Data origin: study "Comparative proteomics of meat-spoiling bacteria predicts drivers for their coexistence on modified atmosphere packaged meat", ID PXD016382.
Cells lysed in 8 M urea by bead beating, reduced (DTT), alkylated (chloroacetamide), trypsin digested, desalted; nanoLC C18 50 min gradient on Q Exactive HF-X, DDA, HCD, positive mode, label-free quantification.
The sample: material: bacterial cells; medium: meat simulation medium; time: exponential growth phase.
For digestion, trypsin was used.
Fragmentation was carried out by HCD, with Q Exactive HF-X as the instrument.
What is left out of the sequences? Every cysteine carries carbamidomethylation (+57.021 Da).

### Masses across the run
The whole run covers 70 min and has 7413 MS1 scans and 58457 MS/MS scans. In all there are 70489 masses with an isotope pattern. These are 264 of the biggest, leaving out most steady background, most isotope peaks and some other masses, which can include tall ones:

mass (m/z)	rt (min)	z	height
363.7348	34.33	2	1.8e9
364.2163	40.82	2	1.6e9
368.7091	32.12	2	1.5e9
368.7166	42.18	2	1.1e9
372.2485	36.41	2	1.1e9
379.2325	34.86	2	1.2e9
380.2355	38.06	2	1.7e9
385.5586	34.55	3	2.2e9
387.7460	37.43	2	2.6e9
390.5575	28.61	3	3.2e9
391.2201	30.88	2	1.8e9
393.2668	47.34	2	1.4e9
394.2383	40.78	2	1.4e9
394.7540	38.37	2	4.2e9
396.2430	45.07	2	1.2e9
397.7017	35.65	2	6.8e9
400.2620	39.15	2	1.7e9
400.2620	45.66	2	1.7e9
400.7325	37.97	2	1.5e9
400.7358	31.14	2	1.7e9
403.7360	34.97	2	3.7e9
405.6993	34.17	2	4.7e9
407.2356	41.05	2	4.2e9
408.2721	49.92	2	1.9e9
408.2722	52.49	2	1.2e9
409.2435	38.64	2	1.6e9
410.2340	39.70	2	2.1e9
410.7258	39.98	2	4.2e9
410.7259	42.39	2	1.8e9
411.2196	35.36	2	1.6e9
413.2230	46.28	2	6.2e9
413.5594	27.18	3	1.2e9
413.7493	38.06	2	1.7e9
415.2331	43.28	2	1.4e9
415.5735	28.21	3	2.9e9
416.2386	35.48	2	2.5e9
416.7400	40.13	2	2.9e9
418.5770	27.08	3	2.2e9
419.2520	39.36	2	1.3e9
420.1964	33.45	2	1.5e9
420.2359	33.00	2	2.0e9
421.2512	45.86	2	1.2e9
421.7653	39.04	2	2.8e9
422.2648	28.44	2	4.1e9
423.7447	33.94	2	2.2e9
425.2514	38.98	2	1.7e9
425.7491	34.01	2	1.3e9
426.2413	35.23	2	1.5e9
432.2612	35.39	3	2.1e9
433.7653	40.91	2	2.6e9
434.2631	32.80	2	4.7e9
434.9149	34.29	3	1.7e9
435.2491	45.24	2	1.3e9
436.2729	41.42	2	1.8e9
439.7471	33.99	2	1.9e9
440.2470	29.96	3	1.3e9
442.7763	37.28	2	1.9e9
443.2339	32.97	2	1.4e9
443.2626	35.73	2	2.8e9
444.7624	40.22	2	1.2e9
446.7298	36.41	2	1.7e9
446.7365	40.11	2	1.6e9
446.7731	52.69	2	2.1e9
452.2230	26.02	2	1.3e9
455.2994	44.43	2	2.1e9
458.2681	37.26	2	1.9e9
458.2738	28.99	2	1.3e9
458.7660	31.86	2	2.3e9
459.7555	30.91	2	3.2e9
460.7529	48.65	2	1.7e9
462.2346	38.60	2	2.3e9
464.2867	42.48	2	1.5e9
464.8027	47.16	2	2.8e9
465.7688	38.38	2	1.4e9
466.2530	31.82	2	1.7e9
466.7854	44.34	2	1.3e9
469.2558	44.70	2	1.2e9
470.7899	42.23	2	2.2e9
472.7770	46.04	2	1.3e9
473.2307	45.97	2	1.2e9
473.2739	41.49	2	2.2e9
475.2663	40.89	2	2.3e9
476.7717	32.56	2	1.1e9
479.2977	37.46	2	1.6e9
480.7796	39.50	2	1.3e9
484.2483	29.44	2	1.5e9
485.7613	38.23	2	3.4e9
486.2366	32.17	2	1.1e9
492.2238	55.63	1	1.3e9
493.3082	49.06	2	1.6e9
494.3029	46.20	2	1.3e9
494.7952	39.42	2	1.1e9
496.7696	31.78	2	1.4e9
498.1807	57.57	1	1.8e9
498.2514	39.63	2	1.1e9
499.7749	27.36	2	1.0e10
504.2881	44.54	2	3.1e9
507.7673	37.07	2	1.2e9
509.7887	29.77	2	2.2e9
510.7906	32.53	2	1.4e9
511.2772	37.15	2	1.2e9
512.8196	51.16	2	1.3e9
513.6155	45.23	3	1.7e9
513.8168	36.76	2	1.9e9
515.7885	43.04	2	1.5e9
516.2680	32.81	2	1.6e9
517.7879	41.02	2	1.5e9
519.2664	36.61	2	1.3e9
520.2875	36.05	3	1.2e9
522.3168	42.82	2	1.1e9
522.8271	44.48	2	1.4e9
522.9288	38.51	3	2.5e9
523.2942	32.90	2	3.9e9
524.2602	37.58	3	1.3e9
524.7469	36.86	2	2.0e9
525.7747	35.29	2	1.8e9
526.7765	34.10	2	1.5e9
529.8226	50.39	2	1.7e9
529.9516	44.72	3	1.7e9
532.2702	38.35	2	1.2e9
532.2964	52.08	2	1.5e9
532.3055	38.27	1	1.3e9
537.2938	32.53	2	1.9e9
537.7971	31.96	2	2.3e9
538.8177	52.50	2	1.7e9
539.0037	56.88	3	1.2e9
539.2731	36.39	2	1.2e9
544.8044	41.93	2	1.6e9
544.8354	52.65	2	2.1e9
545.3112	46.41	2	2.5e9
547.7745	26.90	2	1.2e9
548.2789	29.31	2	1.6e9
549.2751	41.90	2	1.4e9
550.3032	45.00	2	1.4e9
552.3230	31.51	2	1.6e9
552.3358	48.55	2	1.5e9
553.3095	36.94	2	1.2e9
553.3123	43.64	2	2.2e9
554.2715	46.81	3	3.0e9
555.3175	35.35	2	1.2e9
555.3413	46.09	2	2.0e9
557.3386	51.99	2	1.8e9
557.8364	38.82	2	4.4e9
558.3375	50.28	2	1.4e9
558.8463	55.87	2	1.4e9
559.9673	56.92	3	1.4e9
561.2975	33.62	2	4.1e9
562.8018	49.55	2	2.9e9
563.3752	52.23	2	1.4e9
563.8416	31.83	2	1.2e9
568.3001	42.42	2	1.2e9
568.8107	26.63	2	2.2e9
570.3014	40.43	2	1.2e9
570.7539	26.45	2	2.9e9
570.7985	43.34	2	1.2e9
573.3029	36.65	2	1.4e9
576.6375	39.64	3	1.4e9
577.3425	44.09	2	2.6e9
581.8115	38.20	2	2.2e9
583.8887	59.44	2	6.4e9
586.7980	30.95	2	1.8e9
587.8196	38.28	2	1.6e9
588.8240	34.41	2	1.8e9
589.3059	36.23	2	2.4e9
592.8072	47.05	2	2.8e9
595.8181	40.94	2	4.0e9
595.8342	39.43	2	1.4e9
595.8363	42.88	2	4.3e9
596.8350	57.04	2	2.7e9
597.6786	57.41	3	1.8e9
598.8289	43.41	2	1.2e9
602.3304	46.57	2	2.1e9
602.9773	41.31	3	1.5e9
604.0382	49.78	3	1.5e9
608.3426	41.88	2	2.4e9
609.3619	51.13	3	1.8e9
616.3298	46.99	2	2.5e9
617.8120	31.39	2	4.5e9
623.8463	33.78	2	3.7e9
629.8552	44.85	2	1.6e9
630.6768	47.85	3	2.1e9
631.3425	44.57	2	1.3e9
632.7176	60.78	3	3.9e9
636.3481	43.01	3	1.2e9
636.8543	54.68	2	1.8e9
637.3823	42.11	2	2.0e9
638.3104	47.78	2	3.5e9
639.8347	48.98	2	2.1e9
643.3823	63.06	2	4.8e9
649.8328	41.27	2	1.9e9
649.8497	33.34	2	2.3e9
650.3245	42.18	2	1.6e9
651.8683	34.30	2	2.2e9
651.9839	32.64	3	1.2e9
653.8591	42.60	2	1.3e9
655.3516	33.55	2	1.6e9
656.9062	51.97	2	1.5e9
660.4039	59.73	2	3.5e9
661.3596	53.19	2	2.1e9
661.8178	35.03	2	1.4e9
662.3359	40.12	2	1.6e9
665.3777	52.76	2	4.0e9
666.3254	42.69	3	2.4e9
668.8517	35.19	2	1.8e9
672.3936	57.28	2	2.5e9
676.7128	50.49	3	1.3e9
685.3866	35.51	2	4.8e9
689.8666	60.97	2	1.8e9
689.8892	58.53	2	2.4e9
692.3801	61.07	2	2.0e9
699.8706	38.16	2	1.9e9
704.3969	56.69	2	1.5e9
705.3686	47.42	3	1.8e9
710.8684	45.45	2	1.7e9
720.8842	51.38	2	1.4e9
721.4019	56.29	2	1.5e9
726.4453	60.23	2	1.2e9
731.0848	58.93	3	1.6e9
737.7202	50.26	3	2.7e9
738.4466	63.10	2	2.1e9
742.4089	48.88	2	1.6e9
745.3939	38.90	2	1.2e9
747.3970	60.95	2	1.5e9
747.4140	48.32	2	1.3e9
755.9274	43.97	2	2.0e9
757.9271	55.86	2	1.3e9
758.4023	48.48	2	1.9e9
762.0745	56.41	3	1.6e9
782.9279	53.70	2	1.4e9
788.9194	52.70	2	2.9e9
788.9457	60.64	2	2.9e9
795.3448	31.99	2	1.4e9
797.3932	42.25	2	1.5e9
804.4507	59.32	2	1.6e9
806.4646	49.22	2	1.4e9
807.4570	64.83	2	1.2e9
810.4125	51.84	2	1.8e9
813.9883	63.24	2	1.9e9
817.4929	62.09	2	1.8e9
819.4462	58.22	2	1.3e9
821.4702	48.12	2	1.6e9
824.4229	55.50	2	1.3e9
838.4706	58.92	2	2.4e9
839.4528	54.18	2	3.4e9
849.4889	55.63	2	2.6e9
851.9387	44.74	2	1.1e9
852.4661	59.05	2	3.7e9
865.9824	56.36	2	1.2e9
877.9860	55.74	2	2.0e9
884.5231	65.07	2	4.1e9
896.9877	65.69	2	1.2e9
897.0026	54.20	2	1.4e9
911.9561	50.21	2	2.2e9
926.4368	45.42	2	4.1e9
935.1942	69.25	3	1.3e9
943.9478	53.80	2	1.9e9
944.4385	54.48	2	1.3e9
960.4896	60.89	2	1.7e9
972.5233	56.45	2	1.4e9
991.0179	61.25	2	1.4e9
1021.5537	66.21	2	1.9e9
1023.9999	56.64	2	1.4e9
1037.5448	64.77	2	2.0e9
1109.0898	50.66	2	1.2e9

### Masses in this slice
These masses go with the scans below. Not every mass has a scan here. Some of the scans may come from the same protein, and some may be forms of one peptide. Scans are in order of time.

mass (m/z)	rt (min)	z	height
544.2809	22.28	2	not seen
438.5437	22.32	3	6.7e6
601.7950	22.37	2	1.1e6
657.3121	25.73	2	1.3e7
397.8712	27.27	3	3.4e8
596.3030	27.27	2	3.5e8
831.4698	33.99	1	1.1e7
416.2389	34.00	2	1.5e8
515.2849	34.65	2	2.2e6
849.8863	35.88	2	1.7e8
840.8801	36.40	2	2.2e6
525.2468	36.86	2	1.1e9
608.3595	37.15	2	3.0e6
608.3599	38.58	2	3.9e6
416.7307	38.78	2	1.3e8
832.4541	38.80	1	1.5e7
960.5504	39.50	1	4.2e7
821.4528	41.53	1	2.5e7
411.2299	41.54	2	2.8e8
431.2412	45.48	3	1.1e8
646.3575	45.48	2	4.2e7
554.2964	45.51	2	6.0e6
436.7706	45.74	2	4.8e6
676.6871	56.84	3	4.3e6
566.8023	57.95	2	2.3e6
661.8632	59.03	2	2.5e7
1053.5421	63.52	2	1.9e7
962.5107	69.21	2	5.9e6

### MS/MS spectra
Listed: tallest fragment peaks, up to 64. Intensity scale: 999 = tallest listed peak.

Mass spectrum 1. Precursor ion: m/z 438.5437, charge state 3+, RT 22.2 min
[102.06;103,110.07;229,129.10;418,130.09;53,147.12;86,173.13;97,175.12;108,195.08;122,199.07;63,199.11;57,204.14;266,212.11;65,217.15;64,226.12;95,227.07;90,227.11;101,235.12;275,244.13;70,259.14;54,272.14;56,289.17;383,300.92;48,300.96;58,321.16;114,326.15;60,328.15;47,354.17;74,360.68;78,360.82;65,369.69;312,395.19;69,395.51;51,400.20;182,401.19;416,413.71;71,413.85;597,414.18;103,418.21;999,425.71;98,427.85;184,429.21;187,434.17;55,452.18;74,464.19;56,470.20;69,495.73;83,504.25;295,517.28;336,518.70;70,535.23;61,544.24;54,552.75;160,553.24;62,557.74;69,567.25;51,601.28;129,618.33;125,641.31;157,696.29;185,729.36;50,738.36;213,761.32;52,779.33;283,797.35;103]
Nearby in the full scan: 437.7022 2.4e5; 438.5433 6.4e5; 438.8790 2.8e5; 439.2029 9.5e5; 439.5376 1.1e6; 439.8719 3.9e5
What it could be: {"EDDKPE(-h2o)TVENR": "possible, 45%", "ED(-h2o)DKPETVENR": "unlikely, 15%", "EDD(-h2o)KPETVENR": "unlikely, 15%", "E(-h2o)DDKPETVENR": "unlikely, 10%"}
The doubt is over which residue is modified.
Protein: Adenylate kinase (adk, A0A1D2KD15)
Fragment matches, taking the likeliest candidate: 175.12 is y1; 289.17 is y2; 418.21 is y3; 517.28 is y4; 259.14 is y4^2; 618.33 is y5; 729.36 is y6; 413.71 is y7^2; 696.29 is b6; 797.35 is b7; 272.14 is y2-NH3; 400.20 is y3-H2O; 401.19 is y3-NH3; 227.07 is b2-H2O; 470.20 is b4-H2O; 567.25 is b5-H2O; 779.33 is b7-H2O; 102.06 is a1

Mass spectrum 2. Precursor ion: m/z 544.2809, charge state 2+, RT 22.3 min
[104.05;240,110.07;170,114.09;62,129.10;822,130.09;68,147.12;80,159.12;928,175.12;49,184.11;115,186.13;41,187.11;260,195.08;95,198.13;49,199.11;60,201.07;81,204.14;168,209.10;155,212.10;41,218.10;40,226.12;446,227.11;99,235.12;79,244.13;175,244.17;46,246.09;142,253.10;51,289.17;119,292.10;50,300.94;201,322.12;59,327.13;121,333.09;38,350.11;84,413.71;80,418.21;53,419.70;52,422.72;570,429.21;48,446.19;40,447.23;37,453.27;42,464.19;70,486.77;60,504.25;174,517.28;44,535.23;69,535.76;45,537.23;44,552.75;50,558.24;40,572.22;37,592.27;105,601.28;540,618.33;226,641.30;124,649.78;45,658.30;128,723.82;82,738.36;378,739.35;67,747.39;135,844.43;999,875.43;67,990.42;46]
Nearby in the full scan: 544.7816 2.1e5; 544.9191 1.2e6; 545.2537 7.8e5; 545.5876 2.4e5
What it could be: {"DKPETVENR": "confident, 99%"}
Protein: Adenylate kinase (adk, A0A1D2KD15)
Fragment matches: 175.12 is y1; 289.17 is y2; 418.21 is y3; 517.28 is y4; 618.33 is y5; 844.43 is y7; 422.72 is y7^2; 486.77 is y8^2; 244.13 is b2; 413.71 is y7-H2O^2; 226.12 is b2-H2O; 227.11 is b2-NH3; 535.76 is parent-NH3^2

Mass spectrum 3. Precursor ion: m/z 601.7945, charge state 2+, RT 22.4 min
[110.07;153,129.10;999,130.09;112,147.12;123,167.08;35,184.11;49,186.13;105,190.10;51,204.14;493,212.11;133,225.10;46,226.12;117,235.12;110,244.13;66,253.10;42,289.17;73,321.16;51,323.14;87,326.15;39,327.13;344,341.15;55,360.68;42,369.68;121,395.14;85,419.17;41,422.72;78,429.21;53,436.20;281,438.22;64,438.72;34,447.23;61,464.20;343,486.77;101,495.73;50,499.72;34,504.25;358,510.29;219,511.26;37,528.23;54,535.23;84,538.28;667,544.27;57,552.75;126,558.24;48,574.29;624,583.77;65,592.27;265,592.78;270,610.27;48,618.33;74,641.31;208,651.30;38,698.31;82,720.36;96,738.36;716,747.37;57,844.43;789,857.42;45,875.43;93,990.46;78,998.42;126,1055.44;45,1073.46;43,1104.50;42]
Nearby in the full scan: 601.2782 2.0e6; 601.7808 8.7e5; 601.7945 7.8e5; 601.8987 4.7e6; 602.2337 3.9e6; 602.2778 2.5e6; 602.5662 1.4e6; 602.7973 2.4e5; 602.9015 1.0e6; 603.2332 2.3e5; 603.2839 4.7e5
Against scan 2, this peptide measures about 115.03 Da heavier. The peaks in common include that scan's y2, y5, y7, y7^2 and y8^2.
What it could be: {"DDKPETVENR": "probable, 90%"}
Protein: Adenylate kinase (adk, A0A1D2KD15)
Fragment matches: 289.17 is y2; 618.33 is y5; 747.37 is y6; 844.43 is y7; 422.72 is y7^2; 486.77 is y8^2; 341.15 is b3-H2O

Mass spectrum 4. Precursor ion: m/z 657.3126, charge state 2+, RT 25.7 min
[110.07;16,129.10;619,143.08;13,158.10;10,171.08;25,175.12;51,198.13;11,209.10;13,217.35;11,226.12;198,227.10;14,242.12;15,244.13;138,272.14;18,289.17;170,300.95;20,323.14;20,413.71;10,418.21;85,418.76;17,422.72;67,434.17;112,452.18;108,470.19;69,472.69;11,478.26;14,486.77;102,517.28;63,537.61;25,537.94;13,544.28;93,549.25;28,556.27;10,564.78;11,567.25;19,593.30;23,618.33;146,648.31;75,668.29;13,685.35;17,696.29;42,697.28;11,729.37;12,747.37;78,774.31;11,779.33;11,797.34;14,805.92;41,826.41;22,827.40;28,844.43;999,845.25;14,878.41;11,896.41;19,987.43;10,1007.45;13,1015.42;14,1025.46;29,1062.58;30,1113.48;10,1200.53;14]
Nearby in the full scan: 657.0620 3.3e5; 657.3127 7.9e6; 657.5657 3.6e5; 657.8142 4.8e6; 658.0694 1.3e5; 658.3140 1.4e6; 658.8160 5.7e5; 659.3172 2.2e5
Relative to scan 3, the neutral mass is about 111.04 Da heavier. Shared peaks include that scan's y2, y5, y6, y7, y7^2 and y8^2.
What it could be: {"(pyro)-EDDKPETVENR": "likely, 75%"}
Protein: Adenylate kinase (adk, A0A1D2KD15), if the peptide is right
Fragment matches: 175.12 is y1; 289.17 is y2; 418.21 is y3; 517.28 is y4; 618.33 is y5; 747.37 is y6; 844.43 is y7; 422.72 is y7^2; 486.77 is y8^2; 544.28 is y9^2; 470.19 is b4; 567.25 is b5; 696.29 is b6; 797.34 is b7; 896.41 is b8; 1025.46 is b9; 158.10 is y1-NH3; 272.14 is y2-NH3; 729.37 is y6-H2O; 826.41 is y7-H2O; 827.40 is y7-NH3; 413.71 is y7-H2O^2; 452.18 is b4-H2O; 779.33 is b7-H2O; 1007.45 is b9-H2O; 668.29 is a6; 648.31 is parent-H2O^2; 209.10 is int. PE-H2O; 227.10 is int. PE; 244.13 is int. DK; 556.27 is int. PETVE

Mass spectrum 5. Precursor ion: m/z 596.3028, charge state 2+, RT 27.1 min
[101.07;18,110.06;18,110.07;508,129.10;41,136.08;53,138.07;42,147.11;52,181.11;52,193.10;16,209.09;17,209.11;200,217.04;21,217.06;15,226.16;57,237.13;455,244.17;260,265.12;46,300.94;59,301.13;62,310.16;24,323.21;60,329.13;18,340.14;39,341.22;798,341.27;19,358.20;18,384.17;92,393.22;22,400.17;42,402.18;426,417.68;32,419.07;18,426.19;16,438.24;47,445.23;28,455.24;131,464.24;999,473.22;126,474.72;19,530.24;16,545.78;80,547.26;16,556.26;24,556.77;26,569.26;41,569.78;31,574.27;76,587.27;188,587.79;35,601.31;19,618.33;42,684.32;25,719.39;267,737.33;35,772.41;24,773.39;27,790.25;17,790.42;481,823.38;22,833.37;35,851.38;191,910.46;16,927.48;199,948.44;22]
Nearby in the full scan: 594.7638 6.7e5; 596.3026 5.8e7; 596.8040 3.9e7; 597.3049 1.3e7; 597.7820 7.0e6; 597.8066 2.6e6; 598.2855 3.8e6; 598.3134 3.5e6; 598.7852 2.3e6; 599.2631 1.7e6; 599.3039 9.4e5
What it could be: {"TYHATYNPPK": "confident, 99%"}
Protein: Adenylate kinase (adk, A0A1D2KD15)
Fragment matches: 147.11 is y1; 244.17 is y2; 341.22 is y3; 618.33 is y5; 719.39 is y6; 790.42 is y7; 927.48 is y8; 464.24 is y8^2; 545.78 is y9^2; 265.12 is b2; 402.18 is b3; 473.22 is b4; 574.27 is b5; 737.33 is b6; 851.38 is b7; 948.44 is b8; 474.72 is b8^2; 129.10 is y1-H2O; 226.16 is y2-H2O; 323.21 is y3-H2O; 438.24 is y4-NH3; 601.31 is y5-NH3; 772.41 is y7-H2O; 773.39 is y7-NH3; 910.46 is y8-NH3; 455.24 is y8-H2O^2; 384.17 is b3-H2O; 556.26 is b5-H2O; 833.37 is b7-H2O; 417.68 is b7-NH3^2; 237.13 is a2; 445.23 is a4; 823.38 is a7; 587.79 is parent-NH3^2; 181.11 is int. HA-CO; 209.11 is int. HA; 301.13 is int. YH; 310.16 is int. HAT; 110.07 is imm. H; 136.08 is imm. Y

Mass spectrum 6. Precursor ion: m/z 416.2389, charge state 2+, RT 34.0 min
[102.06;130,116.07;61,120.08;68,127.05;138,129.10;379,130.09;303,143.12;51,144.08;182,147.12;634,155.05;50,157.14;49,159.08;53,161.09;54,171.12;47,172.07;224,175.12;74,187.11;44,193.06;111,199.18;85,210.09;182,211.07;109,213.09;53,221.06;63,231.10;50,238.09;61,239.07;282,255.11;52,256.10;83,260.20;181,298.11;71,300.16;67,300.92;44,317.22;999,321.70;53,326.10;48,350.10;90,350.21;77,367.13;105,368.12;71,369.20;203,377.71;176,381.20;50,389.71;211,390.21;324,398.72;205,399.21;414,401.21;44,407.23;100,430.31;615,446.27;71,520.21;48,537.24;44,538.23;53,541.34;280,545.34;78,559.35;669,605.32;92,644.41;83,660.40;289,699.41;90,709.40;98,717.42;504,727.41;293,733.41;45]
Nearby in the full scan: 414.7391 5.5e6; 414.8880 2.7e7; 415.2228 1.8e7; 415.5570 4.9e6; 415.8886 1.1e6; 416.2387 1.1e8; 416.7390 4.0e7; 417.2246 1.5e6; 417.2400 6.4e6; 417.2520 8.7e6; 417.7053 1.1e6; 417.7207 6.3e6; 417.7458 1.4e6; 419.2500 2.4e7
What it could be: {"NGTELGLK": "confident, 99%"}
Protein: Adenylate kinase (adk, A0A1D2KD15)
Fragment matches: 147.12 is y1; 260.20 is y2; 317.22 is y3; 430.31 is y4; 559.35 is y5; 660.40 is y6; 717.42 is y7; 172.07 is b2; 129.10 is y1-H2O; 130.09 is y1-NH3; 541.34 is y5-H2O; 321.70 is y6-H2O^2; 699.41 is y7-H2O; 350.21 is y7-H2O^2; 155.05 is b2-NH3; 255.11 is b3-H2O; 256.10 is b3-NH3; 144.08 is a2; 407.23 is parent-H2O^2; 143.12 is int. LG-CO; 159.08 is int. GT; 171.12 is int. LG; 213.09 is int. TE-H2O; 231.10 is int. TE; 300.16 is int. ELG; 401.21 is int. GTEL; 102.06 is imm. E

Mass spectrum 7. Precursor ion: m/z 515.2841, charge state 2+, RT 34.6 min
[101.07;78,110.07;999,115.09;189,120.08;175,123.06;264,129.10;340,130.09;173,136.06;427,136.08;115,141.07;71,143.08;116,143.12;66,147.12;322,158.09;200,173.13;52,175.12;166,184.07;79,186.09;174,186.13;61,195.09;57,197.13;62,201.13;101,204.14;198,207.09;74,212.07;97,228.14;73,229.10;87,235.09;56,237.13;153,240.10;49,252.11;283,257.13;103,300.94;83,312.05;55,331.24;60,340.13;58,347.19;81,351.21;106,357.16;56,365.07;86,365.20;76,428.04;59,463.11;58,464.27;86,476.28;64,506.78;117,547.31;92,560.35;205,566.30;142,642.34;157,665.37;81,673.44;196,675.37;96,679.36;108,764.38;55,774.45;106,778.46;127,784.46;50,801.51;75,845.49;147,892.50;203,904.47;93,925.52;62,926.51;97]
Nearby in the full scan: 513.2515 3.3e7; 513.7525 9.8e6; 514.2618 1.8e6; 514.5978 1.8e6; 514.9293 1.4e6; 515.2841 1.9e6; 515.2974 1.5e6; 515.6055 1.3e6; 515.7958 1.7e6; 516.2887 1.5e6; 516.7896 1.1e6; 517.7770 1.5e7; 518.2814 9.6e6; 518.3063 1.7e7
What it could be: {"HNLVTNFGK": "confident, 99%"}
Protein: CDP-diacylglycerol--glycerol-3-phosphate 3-phosphatidyltransferase (pgsA, A0A1D2LKF2)
Fragment matches: 147.12 is y1; 204.14 is y2; 351.21 is y3; 566.30 is y5; 665.37 is y6; 778.46 is y7; 892.50 is y8; 252.11 is b2; 365.20 is b3; 464.27 is b4; 679.36 is b6; 129.10 is y1-H2O; 130.09 is y1-NH3; 186.13 is y2-H2O; 235.09 is b2-NH3; 347.19 is b3-H2O; 547.31 is b5-H2O; 506.78 is parent-NH3^2; 110.07 is imm. H; 120.08 is imm. F
Further peaks fit a co-eluting peptide: NNQLTQAIK [z=2] - 229.10 is b2; 331.24 is y3; 357.16 is b3; 560.35 is y5; 673.44 is y6

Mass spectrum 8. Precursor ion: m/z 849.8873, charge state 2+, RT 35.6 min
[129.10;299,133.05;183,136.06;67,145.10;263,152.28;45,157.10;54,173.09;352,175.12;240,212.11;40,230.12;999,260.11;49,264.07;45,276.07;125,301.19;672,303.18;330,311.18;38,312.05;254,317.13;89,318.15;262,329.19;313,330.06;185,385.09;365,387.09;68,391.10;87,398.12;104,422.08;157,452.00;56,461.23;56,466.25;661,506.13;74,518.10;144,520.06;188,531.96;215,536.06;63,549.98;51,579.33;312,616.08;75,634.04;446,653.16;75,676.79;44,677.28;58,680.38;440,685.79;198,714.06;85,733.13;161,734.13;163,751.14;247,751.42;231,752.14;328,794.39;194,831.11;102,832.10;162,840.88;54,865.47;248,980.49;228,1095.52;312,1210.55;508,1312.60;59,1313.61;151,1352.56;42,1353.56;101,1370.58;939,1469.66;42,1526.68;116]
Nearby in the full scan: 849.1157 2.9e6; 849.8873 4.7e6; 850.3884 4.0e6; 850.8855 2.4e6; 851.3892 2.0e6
What it could be: {"TAGVCDDDNATLYQR": "confident, 99%"}
Protein: Adenylate kinase (adk, A0A1D2KD15)
Fragment matches: 175.12 is y1; 303.18 is y2; 466.25 is y3; 579.33 is y4; 680.38 is y5; 751.42 is y6; 865.47 is y7; 980.49 is y8; 1095.52 is y9; 1210.55 is y10; 1370.58 is y11; 685.79 is y11^2; 1469.66 is y12; 1526.68 is y13; 173.09 is b2; 230.12 is b3; 329.19 is b4; 1352.56 is y11-H2O; 1353.56 is y11-NH3; 676.79 is y11-H2O^2; 677.28 is y11-NH3^2; 212.11 is b3-H2O; 311.18 is b4-H2O; 145.10 is a2; 301.19 is a4; 840.88 is parent-H2O^2; 129.10 is int. GV-CO; 157.10 is int. GV; 260.11 is int. VC; 276.07 is int. CD; 317.13 is int. GVC; 391.10 is int. CDD; 506.13 is int. CDDD; 133.05 is imm. C(cam)

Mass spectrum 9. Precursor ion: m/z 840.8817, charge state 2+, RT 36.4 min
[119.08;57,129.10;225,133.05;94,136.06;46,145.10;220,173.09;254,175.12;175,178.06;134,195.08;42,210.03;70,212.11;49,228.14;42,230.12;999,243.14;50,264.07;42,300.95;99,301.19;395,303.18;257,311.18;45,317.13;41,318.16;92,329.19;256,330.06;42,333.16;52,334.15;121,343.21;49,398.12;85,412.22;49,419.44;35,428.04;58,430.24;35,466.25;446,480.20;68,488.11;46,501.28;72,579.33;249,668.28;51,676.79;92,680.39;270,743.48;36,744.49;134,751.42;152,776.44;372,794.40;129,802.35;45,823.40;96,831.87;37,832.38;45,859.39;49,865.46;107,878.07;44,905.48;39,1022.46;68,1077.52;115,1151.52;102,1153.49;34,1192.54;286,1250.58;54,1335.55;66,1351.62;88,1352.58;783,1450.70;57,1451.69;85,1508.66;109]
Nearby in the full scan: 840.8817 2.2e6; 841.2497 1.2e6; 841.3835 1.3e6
What it could be: {"TAGVCDD(-h2o)DNATLYQR": "possible, 40%", "TAGVCDDD(-h2o)NATLYQR": "possible, 40%"}
The doubt is over which residue is modified.
Protein: Adenylate kinase (adk, A0A1D2KD15)
Fragment matches, taking the likeliest candidate: 175.12 is y1; 303.18 is y2; 466.25 is y3; 579.33 is y4; 680.39 is y5; 751.42 is y6; 865.46 is y7; 1192.54 is y10; 1352.58 is y11; 676.79 is y11^2; 1508.66 is y13; 173.09 is b2; 230.12 is b3; 329.19 is b4; 1335.55 is y11-NH3; 668.28 is y11-NH3^2; 212.11 is b3-H2O; 311.18 is b4-H2O; 145.10 is a2; 301.19 is a4; 831.87 is parent-H2O^2; 228.14 is int. AGV; 317.13 is int. GVC; 488.11 is int. CDD(-h2o)D; 133.05 is imm. C(cam); 832.38 is parent-H2O^2+i

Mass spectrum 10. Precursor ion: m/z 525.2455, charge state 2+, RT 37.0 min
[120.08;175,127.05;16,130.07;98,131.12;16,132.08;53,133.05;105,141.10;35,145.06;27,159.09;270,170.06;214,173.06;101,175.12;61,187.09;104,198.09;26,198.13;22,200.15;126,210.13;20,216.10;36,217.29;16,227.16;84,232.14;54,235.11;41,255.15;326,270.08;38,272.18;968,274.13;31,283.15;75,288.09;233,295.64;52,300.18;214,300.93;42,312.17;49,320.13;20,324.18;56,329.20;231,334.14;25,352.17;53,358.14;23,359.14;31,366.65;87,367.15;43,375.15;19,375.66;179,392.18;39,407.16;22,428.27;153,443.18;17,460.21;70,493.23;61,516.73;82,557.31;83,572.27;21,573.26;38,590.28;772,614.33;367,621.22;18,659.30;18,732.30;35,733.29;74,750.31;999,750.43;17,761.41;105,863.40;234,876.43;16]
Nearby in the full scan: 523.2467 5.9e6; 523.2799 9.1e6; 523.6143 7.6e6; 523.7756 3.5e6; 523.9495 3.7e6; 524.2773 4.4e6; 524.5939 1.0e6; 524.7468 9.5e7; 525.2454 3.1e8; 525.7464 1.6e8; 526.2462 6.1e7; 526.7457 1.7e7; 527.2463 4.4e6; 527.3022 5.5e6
What it could be: {"WICPTCGR": "confident, 99%"}
Protein: Adenylate kinase (adk, A0A1D2KD15)
Fragment matches: 175.12 is y1; 232.14 is y2; 392.18 is y3; 493.23 is y4; 590.28 is y5; 295.64 is y5^2; 750.31 is y6; 375.66 is y6^2; 863.40 is y7; 300.18 is b2; 460.21 is b3; 375.15 is y3-NH3; 572.27 is y5-H2O; 573.26 is y5-NH3; 732.30 is y6-H2O; 733.29 is y6-NH3; 366.65 is y6-H2O^2; 367.15 is y6-NH3^2; 272.18 is a2; 516.73 is parent-NH3^2; 274.13 is int. IC; 359.14 is int. CPT; 133.05 is imm. C(cam); 159.09 is imm. W
Further peaks fit a co-eluting peptide: DGDFGEVPGR [z=2] - 173.06 is b2; 288.09 is b3; 329.20 is y3; 428.27 is y4; 557.31 is y5; 614.33 is y6; 621.22 is b6; 761.41 is y7

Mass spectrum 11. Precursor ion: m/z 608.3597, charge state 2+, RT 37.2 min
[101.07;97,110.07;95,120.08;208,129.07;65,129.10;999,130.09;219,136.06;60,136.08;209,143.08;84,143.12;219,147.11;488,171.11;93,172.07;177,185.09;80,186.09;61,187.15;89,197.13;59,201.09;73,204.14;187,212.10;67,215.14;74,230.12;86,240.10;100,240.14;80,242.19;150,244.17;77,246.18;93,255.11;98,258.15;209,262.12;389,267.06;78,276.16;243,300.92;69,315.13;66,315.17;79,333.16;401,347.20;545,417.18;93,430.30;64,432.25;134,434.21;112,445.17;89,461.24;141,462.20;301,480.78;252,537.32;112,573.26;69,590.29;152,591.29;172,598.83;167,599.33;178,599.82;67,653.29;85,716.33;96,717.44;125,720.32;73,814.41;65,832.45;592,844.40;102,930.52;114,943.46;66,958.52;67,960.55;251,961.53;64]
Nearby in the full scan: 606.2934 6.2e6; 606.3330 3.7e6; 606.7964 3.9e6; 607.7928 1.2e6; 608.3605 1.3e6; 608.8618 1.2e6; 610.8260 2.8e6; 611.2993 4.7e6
What it could be: {"AAIKN(deam)GTELGLK": "likely, 75%"}
Protein: Adenylate kinase (adk, A0A1D2KD15), if the peptide is right
Fragment matches: 147.11 is y1; 430.30 is y4; 832.45 is y8; 960.55 is y9; 480.78 is y9^2; 537.32 is y10^2; 143.08 is b2; 129.10 is y1-H2O; 130.09 is y1-NH3; 242.19 is y2-H2O

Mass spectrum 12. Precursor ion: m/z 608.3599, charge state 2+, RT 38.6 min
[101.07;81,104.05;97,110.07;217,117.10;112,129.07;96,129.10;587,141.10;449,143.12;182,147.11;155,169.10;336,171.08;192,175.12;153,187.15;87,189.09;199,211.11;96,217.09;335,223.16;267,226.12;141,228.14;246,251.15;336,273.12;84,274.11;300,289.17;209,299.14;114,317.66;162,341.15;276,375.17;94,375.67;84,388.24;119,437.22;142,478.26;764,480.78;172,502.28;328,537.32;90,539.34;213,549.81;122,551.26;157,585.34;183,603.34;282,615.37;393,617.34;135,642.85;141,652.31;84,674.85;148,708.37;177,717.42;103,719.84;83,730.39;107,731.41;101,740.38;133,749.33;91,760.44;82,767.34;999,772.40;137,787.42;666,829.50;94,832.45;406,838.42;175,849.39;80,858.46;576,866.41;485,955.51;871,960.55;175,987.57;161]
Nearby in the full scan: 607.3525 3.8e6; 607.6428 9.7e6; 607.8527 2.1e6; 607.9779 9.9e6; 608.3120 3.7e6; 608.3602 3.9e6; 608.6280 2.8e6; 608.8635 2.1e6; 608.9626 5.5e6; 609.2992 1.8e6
What it could be: {"AAIKN(deam)GTELGLK": "likely, 80%"}
Protein: Adenylate kinase (adk, A0A1D2KD15), if the peptide is right
Fragment matches: 147.11 is y1; 717.42 is y7; 832.45 is y8; 960.55 is y9; 480.78 is y9^2; 537.32 is y10^2; 129.10 is y1-H2O

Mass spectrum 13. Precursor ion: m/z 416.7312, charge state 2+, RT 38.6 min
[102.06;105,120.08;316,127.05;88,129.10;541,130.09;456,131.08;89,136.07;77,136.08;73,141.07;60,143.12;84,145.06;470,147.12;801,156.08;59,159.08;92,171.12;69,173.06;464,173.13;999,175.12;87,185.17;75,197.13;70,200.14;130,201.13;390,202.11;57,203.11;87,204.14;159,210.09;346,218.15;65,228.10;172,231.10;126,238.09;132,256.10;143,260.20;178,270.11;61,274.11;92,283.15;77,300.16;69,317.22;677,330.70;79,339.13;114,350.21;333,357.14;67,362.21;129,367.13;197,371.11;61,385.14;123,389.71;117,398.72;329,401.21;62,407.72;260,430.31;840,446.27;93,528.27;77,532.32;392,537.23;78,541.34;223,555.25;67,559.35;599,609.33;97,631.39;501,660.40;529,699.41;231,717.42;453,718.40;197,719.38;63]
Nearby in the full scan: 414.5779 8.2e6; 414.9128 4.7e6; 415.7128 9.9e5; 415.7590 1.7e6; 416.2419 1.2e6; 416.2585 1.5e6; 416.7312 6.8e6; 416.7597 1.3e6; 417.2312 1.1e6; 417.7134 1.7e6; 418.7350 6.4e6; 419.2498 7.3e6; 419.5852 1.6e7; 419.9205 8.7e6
Compared with scan 6, the neutral mass is about 0.98 Da heavier. Recurring here: scan 6's y1, y2, y3, y4, y5, y6 and y7. Shifted by that mass: scan 6's b2 to 173.06.
What it could be: {"N(deam)GTELGLK": "confident, 99%"}
Protein: Adenylate kinase (adk, A0A1D2KD15)
Fragment matches: 147.12 is y1; 260.20 is y2; 317.22 is y3; 430.31 is y4; 559.35 is y5; 660.40 is y6; 330.70 is y6^2; 717.42 is y7; 173.06 is b2; 274.11 is b3; 129.10 is y1-H2O; 130.09 is y1-NH3; 541.34 is y5-H2O; 699.41 is y7-H2O; 350.21 is y7-H2O^2; 256.10 is b3-H2O; 385.14 is b4-H2O; 555.25 is b6-H2O; 145.06 is a2; 407.72 is parent-H2O^2; 131.08 is int. GT-CO; 141.07 is int. GT-H2O; 143.12 is int. LG-CO; 159.08 is int. GT; 171.12 is int. LG; 203.11 is int. TE-CO; 231.10 is int. TE; 300.16 is int. ELG; 401.21 is int. GTEL; 102.06 is imm. E

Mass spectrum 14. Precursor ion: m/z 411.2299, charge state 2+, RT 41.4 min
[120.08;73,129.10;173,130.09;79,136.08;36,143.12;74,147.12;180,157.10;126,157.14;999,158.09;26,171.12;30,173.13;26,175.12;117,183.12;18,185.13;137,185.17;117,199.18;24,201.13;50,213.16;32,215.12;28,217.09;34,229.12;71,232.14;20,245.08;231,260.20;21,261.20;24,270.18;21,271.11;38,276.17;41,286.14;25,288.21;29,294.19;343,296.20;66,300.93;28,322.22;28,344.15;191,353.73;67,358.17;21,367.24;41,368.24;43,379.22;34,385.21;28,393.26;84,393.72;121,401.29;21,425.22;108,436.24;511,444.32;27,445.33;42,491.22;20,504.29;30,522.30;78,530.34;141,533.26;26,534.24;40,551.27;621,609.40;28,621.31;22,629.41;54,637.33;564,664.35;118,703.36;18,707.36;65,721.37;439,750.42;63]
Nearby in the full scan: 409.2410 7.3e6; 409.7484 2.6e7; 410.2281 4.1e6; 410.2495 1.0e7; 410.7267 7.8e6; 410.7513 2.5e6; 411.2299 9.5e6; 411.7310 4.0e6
What it could be: {"AIDEVFK": "confident, 99%"}
Protein: Adenylate kinase (adk, A0A1D2KD15)
Fragment matches: 147.12 is y1; 294.19 is y2; 393.26 is y3; 522.30 is y4; 637.33 is y5; 750.42 is y6; 185.13 is b2; 129.10 is y1-H2O; 130.09 is y1-NH3; 276.17 is y2-H2O; 504.29 is y4-H2O; 157.14 is a2; 344.15 is int. DEV; 358.17 is int. IDE; 491.22 is int. DEVF; 120.08 is imm. F

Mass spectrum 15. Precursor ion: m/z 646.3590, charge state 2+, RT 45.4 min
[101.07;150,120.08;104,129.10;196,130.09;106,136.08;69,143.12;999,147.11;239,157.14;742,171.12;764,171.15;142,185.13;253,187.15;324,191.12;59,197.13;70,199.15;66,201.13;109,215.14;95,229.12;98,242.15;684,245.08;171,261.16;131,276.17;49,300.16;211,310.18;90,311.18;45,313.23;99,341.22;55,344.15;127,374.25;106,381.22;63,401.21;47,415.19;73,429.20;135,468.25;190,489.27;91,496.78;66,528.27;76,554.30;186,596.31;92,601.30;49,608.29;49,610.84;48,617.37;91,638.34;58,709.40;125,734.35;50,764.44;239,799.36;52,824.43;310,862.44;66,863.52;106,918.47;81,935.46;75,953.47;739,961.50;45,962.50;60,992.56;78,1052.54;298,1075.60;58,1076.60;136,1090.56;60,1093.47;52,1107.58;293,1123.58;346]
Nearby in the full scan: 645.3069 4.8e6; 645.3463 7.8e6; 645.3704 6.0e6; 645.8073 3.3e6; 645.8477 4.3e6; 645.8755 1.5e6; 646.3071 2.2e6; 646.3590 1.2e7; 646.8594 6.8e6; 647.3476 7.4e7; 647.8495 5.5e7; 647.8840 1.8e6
Compared with scan 14, this peptide measures about 470.26 Da heavier. Shared peaks include scan 14's b2 and y1. Shifted by that mass: scan 14's y2 to 764.44 (y6 here), y3 to 863.52 (y7 here), y4 to 992.56 (y8 here), y5 to 1107.58 (y9 here).
What it could be: {"AIDEVFKDINK": "confident, 99%"}
Protein: Adenylate kinase (adk, A0A1D2KD15)
Fragment matches: 147.11 is y1; 261.16 is y2; 374.25 is y3; 489.27 is y4; 617.37 is y5; 764.44 is y6; 863.52 is y7; 992.56 is y8; 496.78 is y8^2; 1107.58 is y9; 554.30 is y9^2; 610.84 is y10^2; 185.13 is b2; 300.16 is b3; 429.20 is b4; 528.27 is b5; 918.47 is b8; 129.10 is y1-H2O; 130.09 is y1-NH3; 1090.56 is y9-NH3; 157.14 is a2; 401.21 is a4; 344.15 is int. DEV; 120.08 is imm. F
Further peaks fit a co-eluting peptide: GIAVEDLQSAYK [z=2] - 171.12 is b2; 242.15 is b3; 310.18 is y2; 341.22 is b4; 381.22 is y3; 468.25 is y4; 596.31 is y5; 709.40 is y6; 824.43 is y7; 953.47 is y8; 1052.54 is y9; 1123.58 is y10

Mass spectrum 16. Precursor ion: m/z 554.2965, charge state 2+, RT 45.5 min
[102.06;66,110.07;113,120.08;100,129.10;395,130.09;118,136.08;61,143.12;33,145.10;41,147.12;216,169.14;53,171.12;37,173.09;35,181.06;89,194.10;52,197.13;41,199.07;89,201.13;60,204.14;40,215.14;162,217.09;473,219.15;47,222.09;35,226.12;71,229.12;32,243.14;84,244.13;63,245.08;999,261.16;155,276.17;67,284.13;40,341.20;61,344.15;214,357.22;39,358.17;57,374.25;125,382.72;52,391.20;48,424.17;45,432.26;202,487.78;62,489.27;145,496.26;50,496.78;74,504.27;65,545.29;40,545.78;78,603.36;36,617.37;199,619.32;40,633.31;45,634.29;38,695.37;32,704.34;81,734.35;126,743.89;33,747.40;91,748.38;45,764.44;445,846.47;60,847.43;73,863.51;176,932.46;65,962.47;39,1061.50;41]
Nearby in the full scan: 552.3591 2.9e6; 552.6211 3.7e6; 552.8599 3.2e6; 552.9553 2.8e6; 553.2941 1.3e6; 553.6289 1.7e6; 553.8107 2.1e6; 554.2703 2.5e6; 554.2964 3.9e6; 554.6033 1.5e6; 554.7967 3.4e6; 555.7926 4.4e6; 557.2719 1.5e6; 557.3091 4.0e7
Compared with scan 15, the neutral mass is about 184.12 Da lighter. The two peak together, so the shorter may have broken off the longer in the ion source. Shared peaks include that scan's y1, y2, y3, y4, y5, y6, y7 and y8^2. Moved by the same mass: scan 15's b4 to 245.08 (b2 here), b5 to 344.15 (b3 here), b8 to 734.35 (b6 here).
What it could be: {"DEVFKDINK": "confident, 99%"}
Protein: Adenylate kinase (adk, A0A1D2KD15)
Fragment matches: 147.12 is y1; 261.16 is y2; 374.25 is y3; 489.27 is y4; 617.37 is y5; 764.44 is y6; 382.72 is y6^2; 863.51 is y7; 432.26 is y7^2; 496.78 is y8^2; 245.08 is b2; 344.15 is b3; 619.32 is b5; 734.35 is b6; 847.43 is b7; 129.10 is y1-H2O; 130.09 is y1-NH3; 244.13 is y2-NH3; 357.22 is y3-NH3; 487.78 is y8-H2O^2; 217.09 is a2; 545.29 is parent-H2O^2; 545.78 is parent-NH3^2; 201.13 is int. EV-CO; 229.12 is int. EV; 276.17 is int. FK; 391.20 is int. FKD; 102.06 is imm. E; 120.08 is imm. F

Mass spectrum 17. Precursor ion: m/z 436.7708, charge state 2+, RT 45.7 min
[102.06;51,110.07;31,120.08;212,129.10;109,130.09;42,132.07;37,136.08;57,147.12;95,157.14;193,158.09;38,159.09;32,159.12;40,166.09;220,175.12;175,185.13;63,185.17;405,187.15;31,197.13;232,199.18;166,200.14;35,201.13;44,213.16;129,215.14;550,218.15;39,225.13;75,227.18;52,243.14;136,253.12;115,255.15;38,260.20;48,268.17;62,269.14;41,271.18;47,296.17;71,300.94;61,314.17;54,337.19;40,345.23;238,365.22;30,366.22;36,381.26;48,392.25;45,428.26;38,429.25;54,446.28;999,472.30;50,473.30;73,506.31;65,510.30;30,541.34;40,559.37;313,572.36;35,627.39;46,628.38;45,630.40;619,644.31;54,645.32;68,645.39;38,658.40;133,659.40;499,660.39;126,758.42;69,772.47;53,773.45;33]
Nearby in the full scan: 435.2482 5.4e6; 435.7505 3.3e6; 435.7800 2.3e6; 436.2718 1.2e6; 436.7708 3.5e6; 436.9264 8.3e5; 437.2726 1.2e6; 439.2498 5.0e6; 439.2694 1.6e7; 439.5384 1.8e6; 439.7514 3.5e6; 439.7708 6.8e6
What it could be: {"ELAITGLR": "confident, 99%"}
Protein: CDP-diacylglycerol--glycerol-3-phosphate 3-phosphatidyltransferase (pgsA, A0A1D2LKF2)
Fragment matches: 175.12 is y1; 345.23 is y3; 446.28 is y4; 559.37 is y5; 630.40 is y6; 243.14 is b2; 314.17 is b3; 158.09 is y1-NH3; 271.18 is y2-NH3; 429.25 is y4-NH3; 225.13 is b2-H2O; 296.17 is b3-H2O; 510.30 is b5-H2O; 102.06 is a1; 215.14 is a2; 428.26 is parent-NH3^2; 157.14 is int. LA-CO; 185.13 is int. LA

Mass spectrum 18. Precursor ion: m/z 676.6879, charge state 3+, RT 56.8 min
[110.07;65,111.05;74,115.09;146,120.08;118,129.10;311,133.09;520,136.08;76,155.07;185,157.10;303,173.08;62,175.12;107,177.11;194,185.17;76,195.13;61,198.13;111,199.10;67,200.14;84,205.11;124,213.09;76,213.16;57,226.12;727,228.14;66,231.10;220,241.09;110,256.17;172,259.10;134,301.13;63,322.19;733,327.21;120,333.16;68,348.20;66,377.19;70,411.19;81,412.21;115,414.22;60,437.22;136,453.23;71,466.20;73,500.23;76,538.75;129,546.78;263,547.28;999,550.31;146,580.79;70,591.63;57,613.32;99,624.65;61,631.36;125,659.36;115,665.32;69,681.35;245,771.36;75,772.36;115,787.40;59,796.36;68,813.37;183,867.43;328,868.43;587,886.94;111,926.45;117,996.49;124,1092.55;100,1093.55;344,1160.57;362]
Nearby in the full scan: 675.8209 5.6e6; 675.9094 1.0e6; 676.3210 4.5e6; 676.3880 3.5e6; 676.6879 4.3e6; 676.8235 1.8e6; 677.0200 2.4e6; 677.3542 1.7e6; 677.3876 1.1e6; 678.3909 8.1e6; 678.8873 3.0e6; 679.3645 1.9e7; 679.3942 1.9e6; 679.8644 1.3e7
What it could be: {"(carb)-IVAQYHIPHISTGDMFR": "probable, 90%"}
Protein: Adenylate kinase (adk, A0A1D2KD15)
Fragment matches: 175.12 is y1; 322.19 is y2; 453.23 is y3; 813.37 is y7; 926.45 is y8; 1160.57 is y10; 580.79 is y10^2; 787.40 is y13^2; 886.94 is y15^2; 591.63 is y15^3; 624.65 is y16^3; 157.10 is b1; 256.17 is b2; 327.21 is b3; 129.10 is a1; 414.22 is int. YHI; 500.23 is int. AQYH; 110.07 is imm. H; 120.08 is imm. F; 136.08 is imm. Y

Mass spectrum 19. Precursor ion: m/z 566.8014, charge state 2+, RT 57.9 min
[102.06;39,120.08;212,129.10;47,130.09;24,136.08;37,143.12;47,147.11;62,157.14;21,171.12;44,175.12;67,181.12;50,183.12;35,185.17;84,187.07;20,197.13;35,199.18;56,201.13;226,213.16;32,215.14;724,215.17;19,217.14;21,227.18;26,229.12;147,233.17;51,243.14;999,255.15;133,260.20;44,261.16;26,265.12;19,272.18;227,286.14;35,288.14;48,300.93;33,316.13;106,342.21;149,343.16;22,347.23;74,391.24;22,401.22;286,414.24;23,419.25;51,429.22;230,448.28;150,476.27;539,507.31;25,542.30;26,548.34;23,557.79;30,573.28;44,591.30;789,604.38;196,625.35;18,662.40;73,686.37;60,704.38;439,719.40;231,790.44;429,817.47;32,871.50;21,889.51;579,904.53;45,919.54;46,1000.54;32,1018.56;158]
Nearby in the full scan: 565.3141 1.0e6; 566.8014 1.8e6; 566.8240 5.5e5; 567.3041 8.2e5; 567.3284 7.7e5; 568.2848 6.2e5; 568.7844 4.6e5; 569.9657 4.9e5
What it could be: {"(pyro)-EGFLLDGFPR": "likely, 70%"}
Protein: Adenylate kinase (adk, A0A1D2KD15), if the peptide is right
Fragment matches: 175.12 is y1; 272.18 is y2; 419.25 is y3; 476.27 is y4; 591.30 is y5; 704.38 is y6; 817.47 is y7; 316.13 is b3; 429.22 is b4; 542.30 is b5; 255.15 is y2-NH3; 573.28 is y5-H2O; 686.37 is y6-H2O; 288.14 is a3; 401.22 is a4; 557.79 is parent-H2O^2; 286.14 is int. LDG; 342.21 is int. LLD; 102.06 is imm. E; 120.08 is imm. F

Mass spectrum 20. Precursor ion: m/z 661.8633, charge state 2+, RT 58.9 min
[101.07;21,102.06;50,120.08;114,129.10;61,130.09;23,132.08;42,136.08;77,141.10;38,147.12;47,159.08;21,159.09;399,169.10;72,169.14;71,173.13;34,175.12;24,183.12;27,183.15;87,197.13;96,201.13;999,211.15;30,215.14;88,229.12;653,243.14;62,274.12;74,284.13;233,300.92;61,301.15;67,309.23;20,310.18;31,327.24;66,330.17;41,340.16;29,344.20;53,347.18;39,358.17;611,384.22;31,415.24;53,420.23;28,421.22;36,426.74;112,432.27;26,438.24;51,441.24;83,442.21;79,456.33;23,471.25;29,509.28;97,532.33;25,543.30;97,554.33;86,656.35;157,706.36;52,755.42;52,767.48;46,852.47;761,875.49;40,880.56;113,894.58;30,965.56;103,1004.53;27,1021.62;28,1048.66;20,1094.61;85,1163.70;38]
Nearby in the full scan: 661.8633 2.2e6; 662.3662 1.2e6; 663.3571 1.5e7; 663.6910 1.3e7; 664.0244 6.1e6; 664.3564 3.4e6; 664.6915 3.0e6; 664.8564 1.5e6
What it could be: {"DIELPVFAQYK": "confident, 99%"}
Protein: Acetyltransferase (BTBSAS_190029, A0A1D2K5U5)
Fragment matches: 147.12 is y1; 310.18 is y2; 438.24 is y3; 509.28 is y4; 656.35 is y5; 755.42 is y6; 852.47 is y7; 426.74 is y7^2; 965.56 is y8; 1094.61 is y9; 229.12 is b2; 358.17 is b3; 471.25 is b4; 129.10 is y1-H2O; 130.09 is y1-NH3; 420.23 is y3-H2O; 421.22 is y3-NH3; 340.16 is b3-H2O; 201.13 is a2; 330.17 is a3; 169.14 is int. PV-CO; 183.15 is int. LP-CO; 197.13 is int. PV; 211.15 is int. LP; 215.14 is int. IE-CO; 243.14 is int. IE; 344.20 is int. PVF; 347.18 is int. FAQ; 415.24 is int. PVFA; 543.30 is int. PVFAQ; 706.36 is int. PVFAQY; 101.07 is imm. Q; 102.06 is imm. E; 120.08 is imm. F; 136.08 is imm. Y

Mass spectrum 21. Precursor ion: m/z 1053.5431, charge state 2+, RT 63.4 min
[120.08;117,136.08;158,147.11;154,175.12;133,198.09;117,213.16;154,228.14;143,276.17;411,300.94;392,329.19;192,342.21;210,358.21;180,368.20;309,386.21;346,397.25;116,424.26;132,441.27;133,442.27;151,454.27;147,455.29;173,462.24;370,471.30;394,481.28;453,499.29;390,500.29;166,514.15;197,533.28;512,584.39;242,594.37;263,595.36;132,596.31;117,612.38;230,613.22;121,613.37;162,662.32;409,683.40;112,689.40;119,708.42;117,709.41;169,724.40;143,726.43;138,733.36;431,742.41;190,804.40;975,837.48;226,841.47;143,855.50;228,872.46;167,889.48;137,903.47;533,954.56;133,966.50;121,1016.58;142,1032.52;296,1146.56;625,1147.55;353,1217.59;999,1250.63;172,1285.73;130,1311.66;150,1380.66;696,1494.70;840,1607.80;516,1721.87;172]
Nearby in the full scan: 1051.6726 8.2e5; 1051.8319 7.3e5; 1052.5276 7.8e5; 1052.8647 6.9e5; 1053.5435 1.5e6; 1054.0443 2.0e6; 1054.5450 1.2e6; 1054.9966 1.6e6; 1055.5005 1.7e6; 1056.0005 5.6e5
What it could be: {"GIGSALLNYANEVAAEAGETR": "confident, 99%"}
Protein: Acetyltransferase (BTBSAS_190029, A0A1D2K5U5)
Fragment matches: 175.12 is y1; 276.17 is y2; 462.24 is y4; 533.28 is y5; 662.32 is y6; 733.36 is y7; 804.40 is y8; 903.47 is y9; 1146.56 is y11; 1217.59 is y12; 1380.66 is y13; 1494.70 is y14; 1607.80 is y15; 228.14 is b3; 386.21 is b5; 499.29 is b6; 612.38 is b7; 726.43 is b8; 889.48 is b9; 368.20 is b5-H2O; 481.28 is b6-H2O; 594.37 is b7-H2O; 708.42 is b8-H2O; 709.41 is b8-NH3; 872.46 is b9-NH3; 358.21 is a5; 471.30 is a6; 584.39 is a7; 329.19 is int. IGSA; 136.08 is imm. Y

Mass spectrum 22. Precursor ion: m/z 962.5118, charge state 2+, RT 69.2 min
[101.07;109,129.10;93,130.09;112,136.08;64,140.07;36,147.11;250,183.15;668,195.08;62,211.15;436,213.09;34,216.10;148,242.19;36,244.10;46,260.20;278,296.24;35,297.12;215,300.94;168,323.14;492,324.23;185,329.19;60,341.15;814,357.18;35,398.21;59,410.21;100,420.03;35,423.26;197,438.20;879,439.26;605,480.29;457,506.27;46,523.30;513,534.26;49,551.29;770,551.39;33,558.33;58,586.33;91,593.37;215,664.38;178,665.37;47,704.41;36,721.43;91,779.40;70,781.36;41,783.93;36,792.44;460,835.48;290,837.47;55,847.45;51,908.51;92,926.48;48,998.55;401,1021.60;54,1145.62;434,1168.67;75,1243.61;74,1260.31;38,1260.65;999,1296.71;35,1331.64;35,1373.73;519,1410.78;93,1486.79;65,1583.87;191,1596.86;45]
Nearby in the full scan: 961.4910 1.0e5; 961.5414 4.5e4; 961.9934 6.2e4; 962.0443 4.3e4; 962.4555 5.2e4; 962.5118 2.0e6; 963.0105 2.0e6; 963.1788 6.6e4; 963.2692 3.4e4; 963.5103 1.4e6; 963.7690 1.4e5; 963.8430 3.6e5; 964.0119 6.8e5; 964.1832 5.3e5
What it could be: {"(pyro)-QTQPLLDFYNQLGYLK": "confident, 99%"}
Protein: Adenylate kinase (adk, A0A1D2KD15)
Fragment matches: 147.11 is y1; 260.20 is y2; 423.26 is y3; 480.29 is y4; 593.37 is y5; 721.43 is y6; 835.48 is y7; 998.55 is y8; 1145.62 is y9; 1260.65 is y10; 1373.73 is y11; 1583.87 is y13; 792.44 is y13^2; 213.09 is b2; 341.15 is b3; 438.20 is b4; 551.29 is b5; 664.38 is b6; 779.40 is b7; 926.48 is b8; 1331.64 is b11; 129.10 is y1-H2O; 130.09 is y1-NH3; 242.19 is y2-H2O; 704.41 is y6-NH3; 1243.61 is y10-NH3; 783.93 is y13-NH3^2; 195.08 is b2-H2O; 323.14 is b3-H2O; 534.26 is b5-NH3; 410.21 is a4; 523.30 is a5; 183.15 is int. PL-CO; 211.15 is int. PL; 324.23 is int. PLL; 439.26 is int. PLLD; 586.33 is int. PLLDF; 101.07 is imm. Q; 136.08 is imm. Y

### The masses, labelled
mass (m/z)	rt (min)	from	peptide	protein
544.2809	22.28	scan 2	DKPETVENR	adk
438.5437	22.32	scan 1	EDDKPE(-h2o)TVENR (site uncertain)	adk
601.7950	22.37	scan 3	DDKPETVENR	adk
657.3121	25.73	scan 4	(pyro)-EDDKPETVENR (uncertain)	adk, if the peptide is right
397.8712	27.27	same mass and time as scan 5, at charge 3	TYHATYNPPK	adk
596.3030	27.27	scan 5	TYHATYNPPK	adk
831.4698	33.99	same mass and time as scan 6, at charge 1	NGTELGLK	adk
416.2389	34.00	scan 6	NGTELGLK	adk
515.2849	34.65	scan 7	HNLVTNFGK	pgsA
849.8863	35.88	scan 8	TAGVCDDDNATLYQR	adk
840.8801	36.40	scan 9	TAGVCDD(-h2o)DNATLYQR (site uncertain)	adk
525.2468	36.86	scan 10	WICPTCGR	adk
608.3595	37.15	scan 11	AAIKN(deam)GTELGLK (uncertain)	adk, if the peptide is right
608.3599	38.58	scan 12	AAIKN(deam)GTELGLK (uncertain)	adk, if the peptide is right
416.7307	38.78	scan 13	N(deam)GTELGLK	adk
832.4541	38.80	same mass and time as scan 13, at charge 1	N(deam)GTELGLK	adk
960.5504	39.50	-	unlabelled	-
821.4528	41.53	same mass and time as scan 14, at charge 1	AIDEVFK	adk
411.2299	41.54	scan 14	AIDEVFK	adk
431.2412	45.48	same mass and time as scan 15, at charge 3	AIDEVFKDINK	adk
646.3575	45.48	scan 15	AIDEVFKDINK	adk
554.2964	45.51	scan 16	DEVFKDINK	adk
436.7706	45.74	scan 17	ELAITGLR	pgsA
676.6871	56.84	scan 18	(carb)-IVAQYHIPHISTGDMFR	adk
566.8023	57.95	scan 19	(pyro)-EGFLLDGFPR (uncertain)	adk, if the peptide is right
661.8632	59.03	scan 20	DIELPVFAQYK	Acetyltransferase (A0A1D2K5U5)
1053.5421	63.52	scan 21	GIGSALLNYANEVAAEAGETR	Acetyltransferase (A0A1D2K5U5)
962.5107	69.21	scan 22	(pyro)-QTQPLLDFYNQLGYLK	adk

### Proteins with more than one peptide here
- Scans 1, 2, 3, 5, 6, 8, 9, 10, 13, 14, 15, 16, 18 and 22: 12 peptides of Adenylate kinase (adk, A0A1D2KD15). These scans cover residues 20-36, 41-48, 128-171, 178-193 and 200-210 of its 214 residues. Scans 4, 11, 12 and 19 may belong here too.
- Scans 7 and 17: 2 peptides of CDP-diacylglycerol--glycerol-3-phosphate 3-phosphatidyltransferase (pgsA, A0A1D2LKF2). These scans cover residues 66-74 and 110-117 of its 193 residues.
- Scans 20 and 21: 2 peptides of Acetyltransferase (BTBSAS_190029, A0A1D2K5U5). These scans cover residues 23-33 and 127-147 of its 194 residues.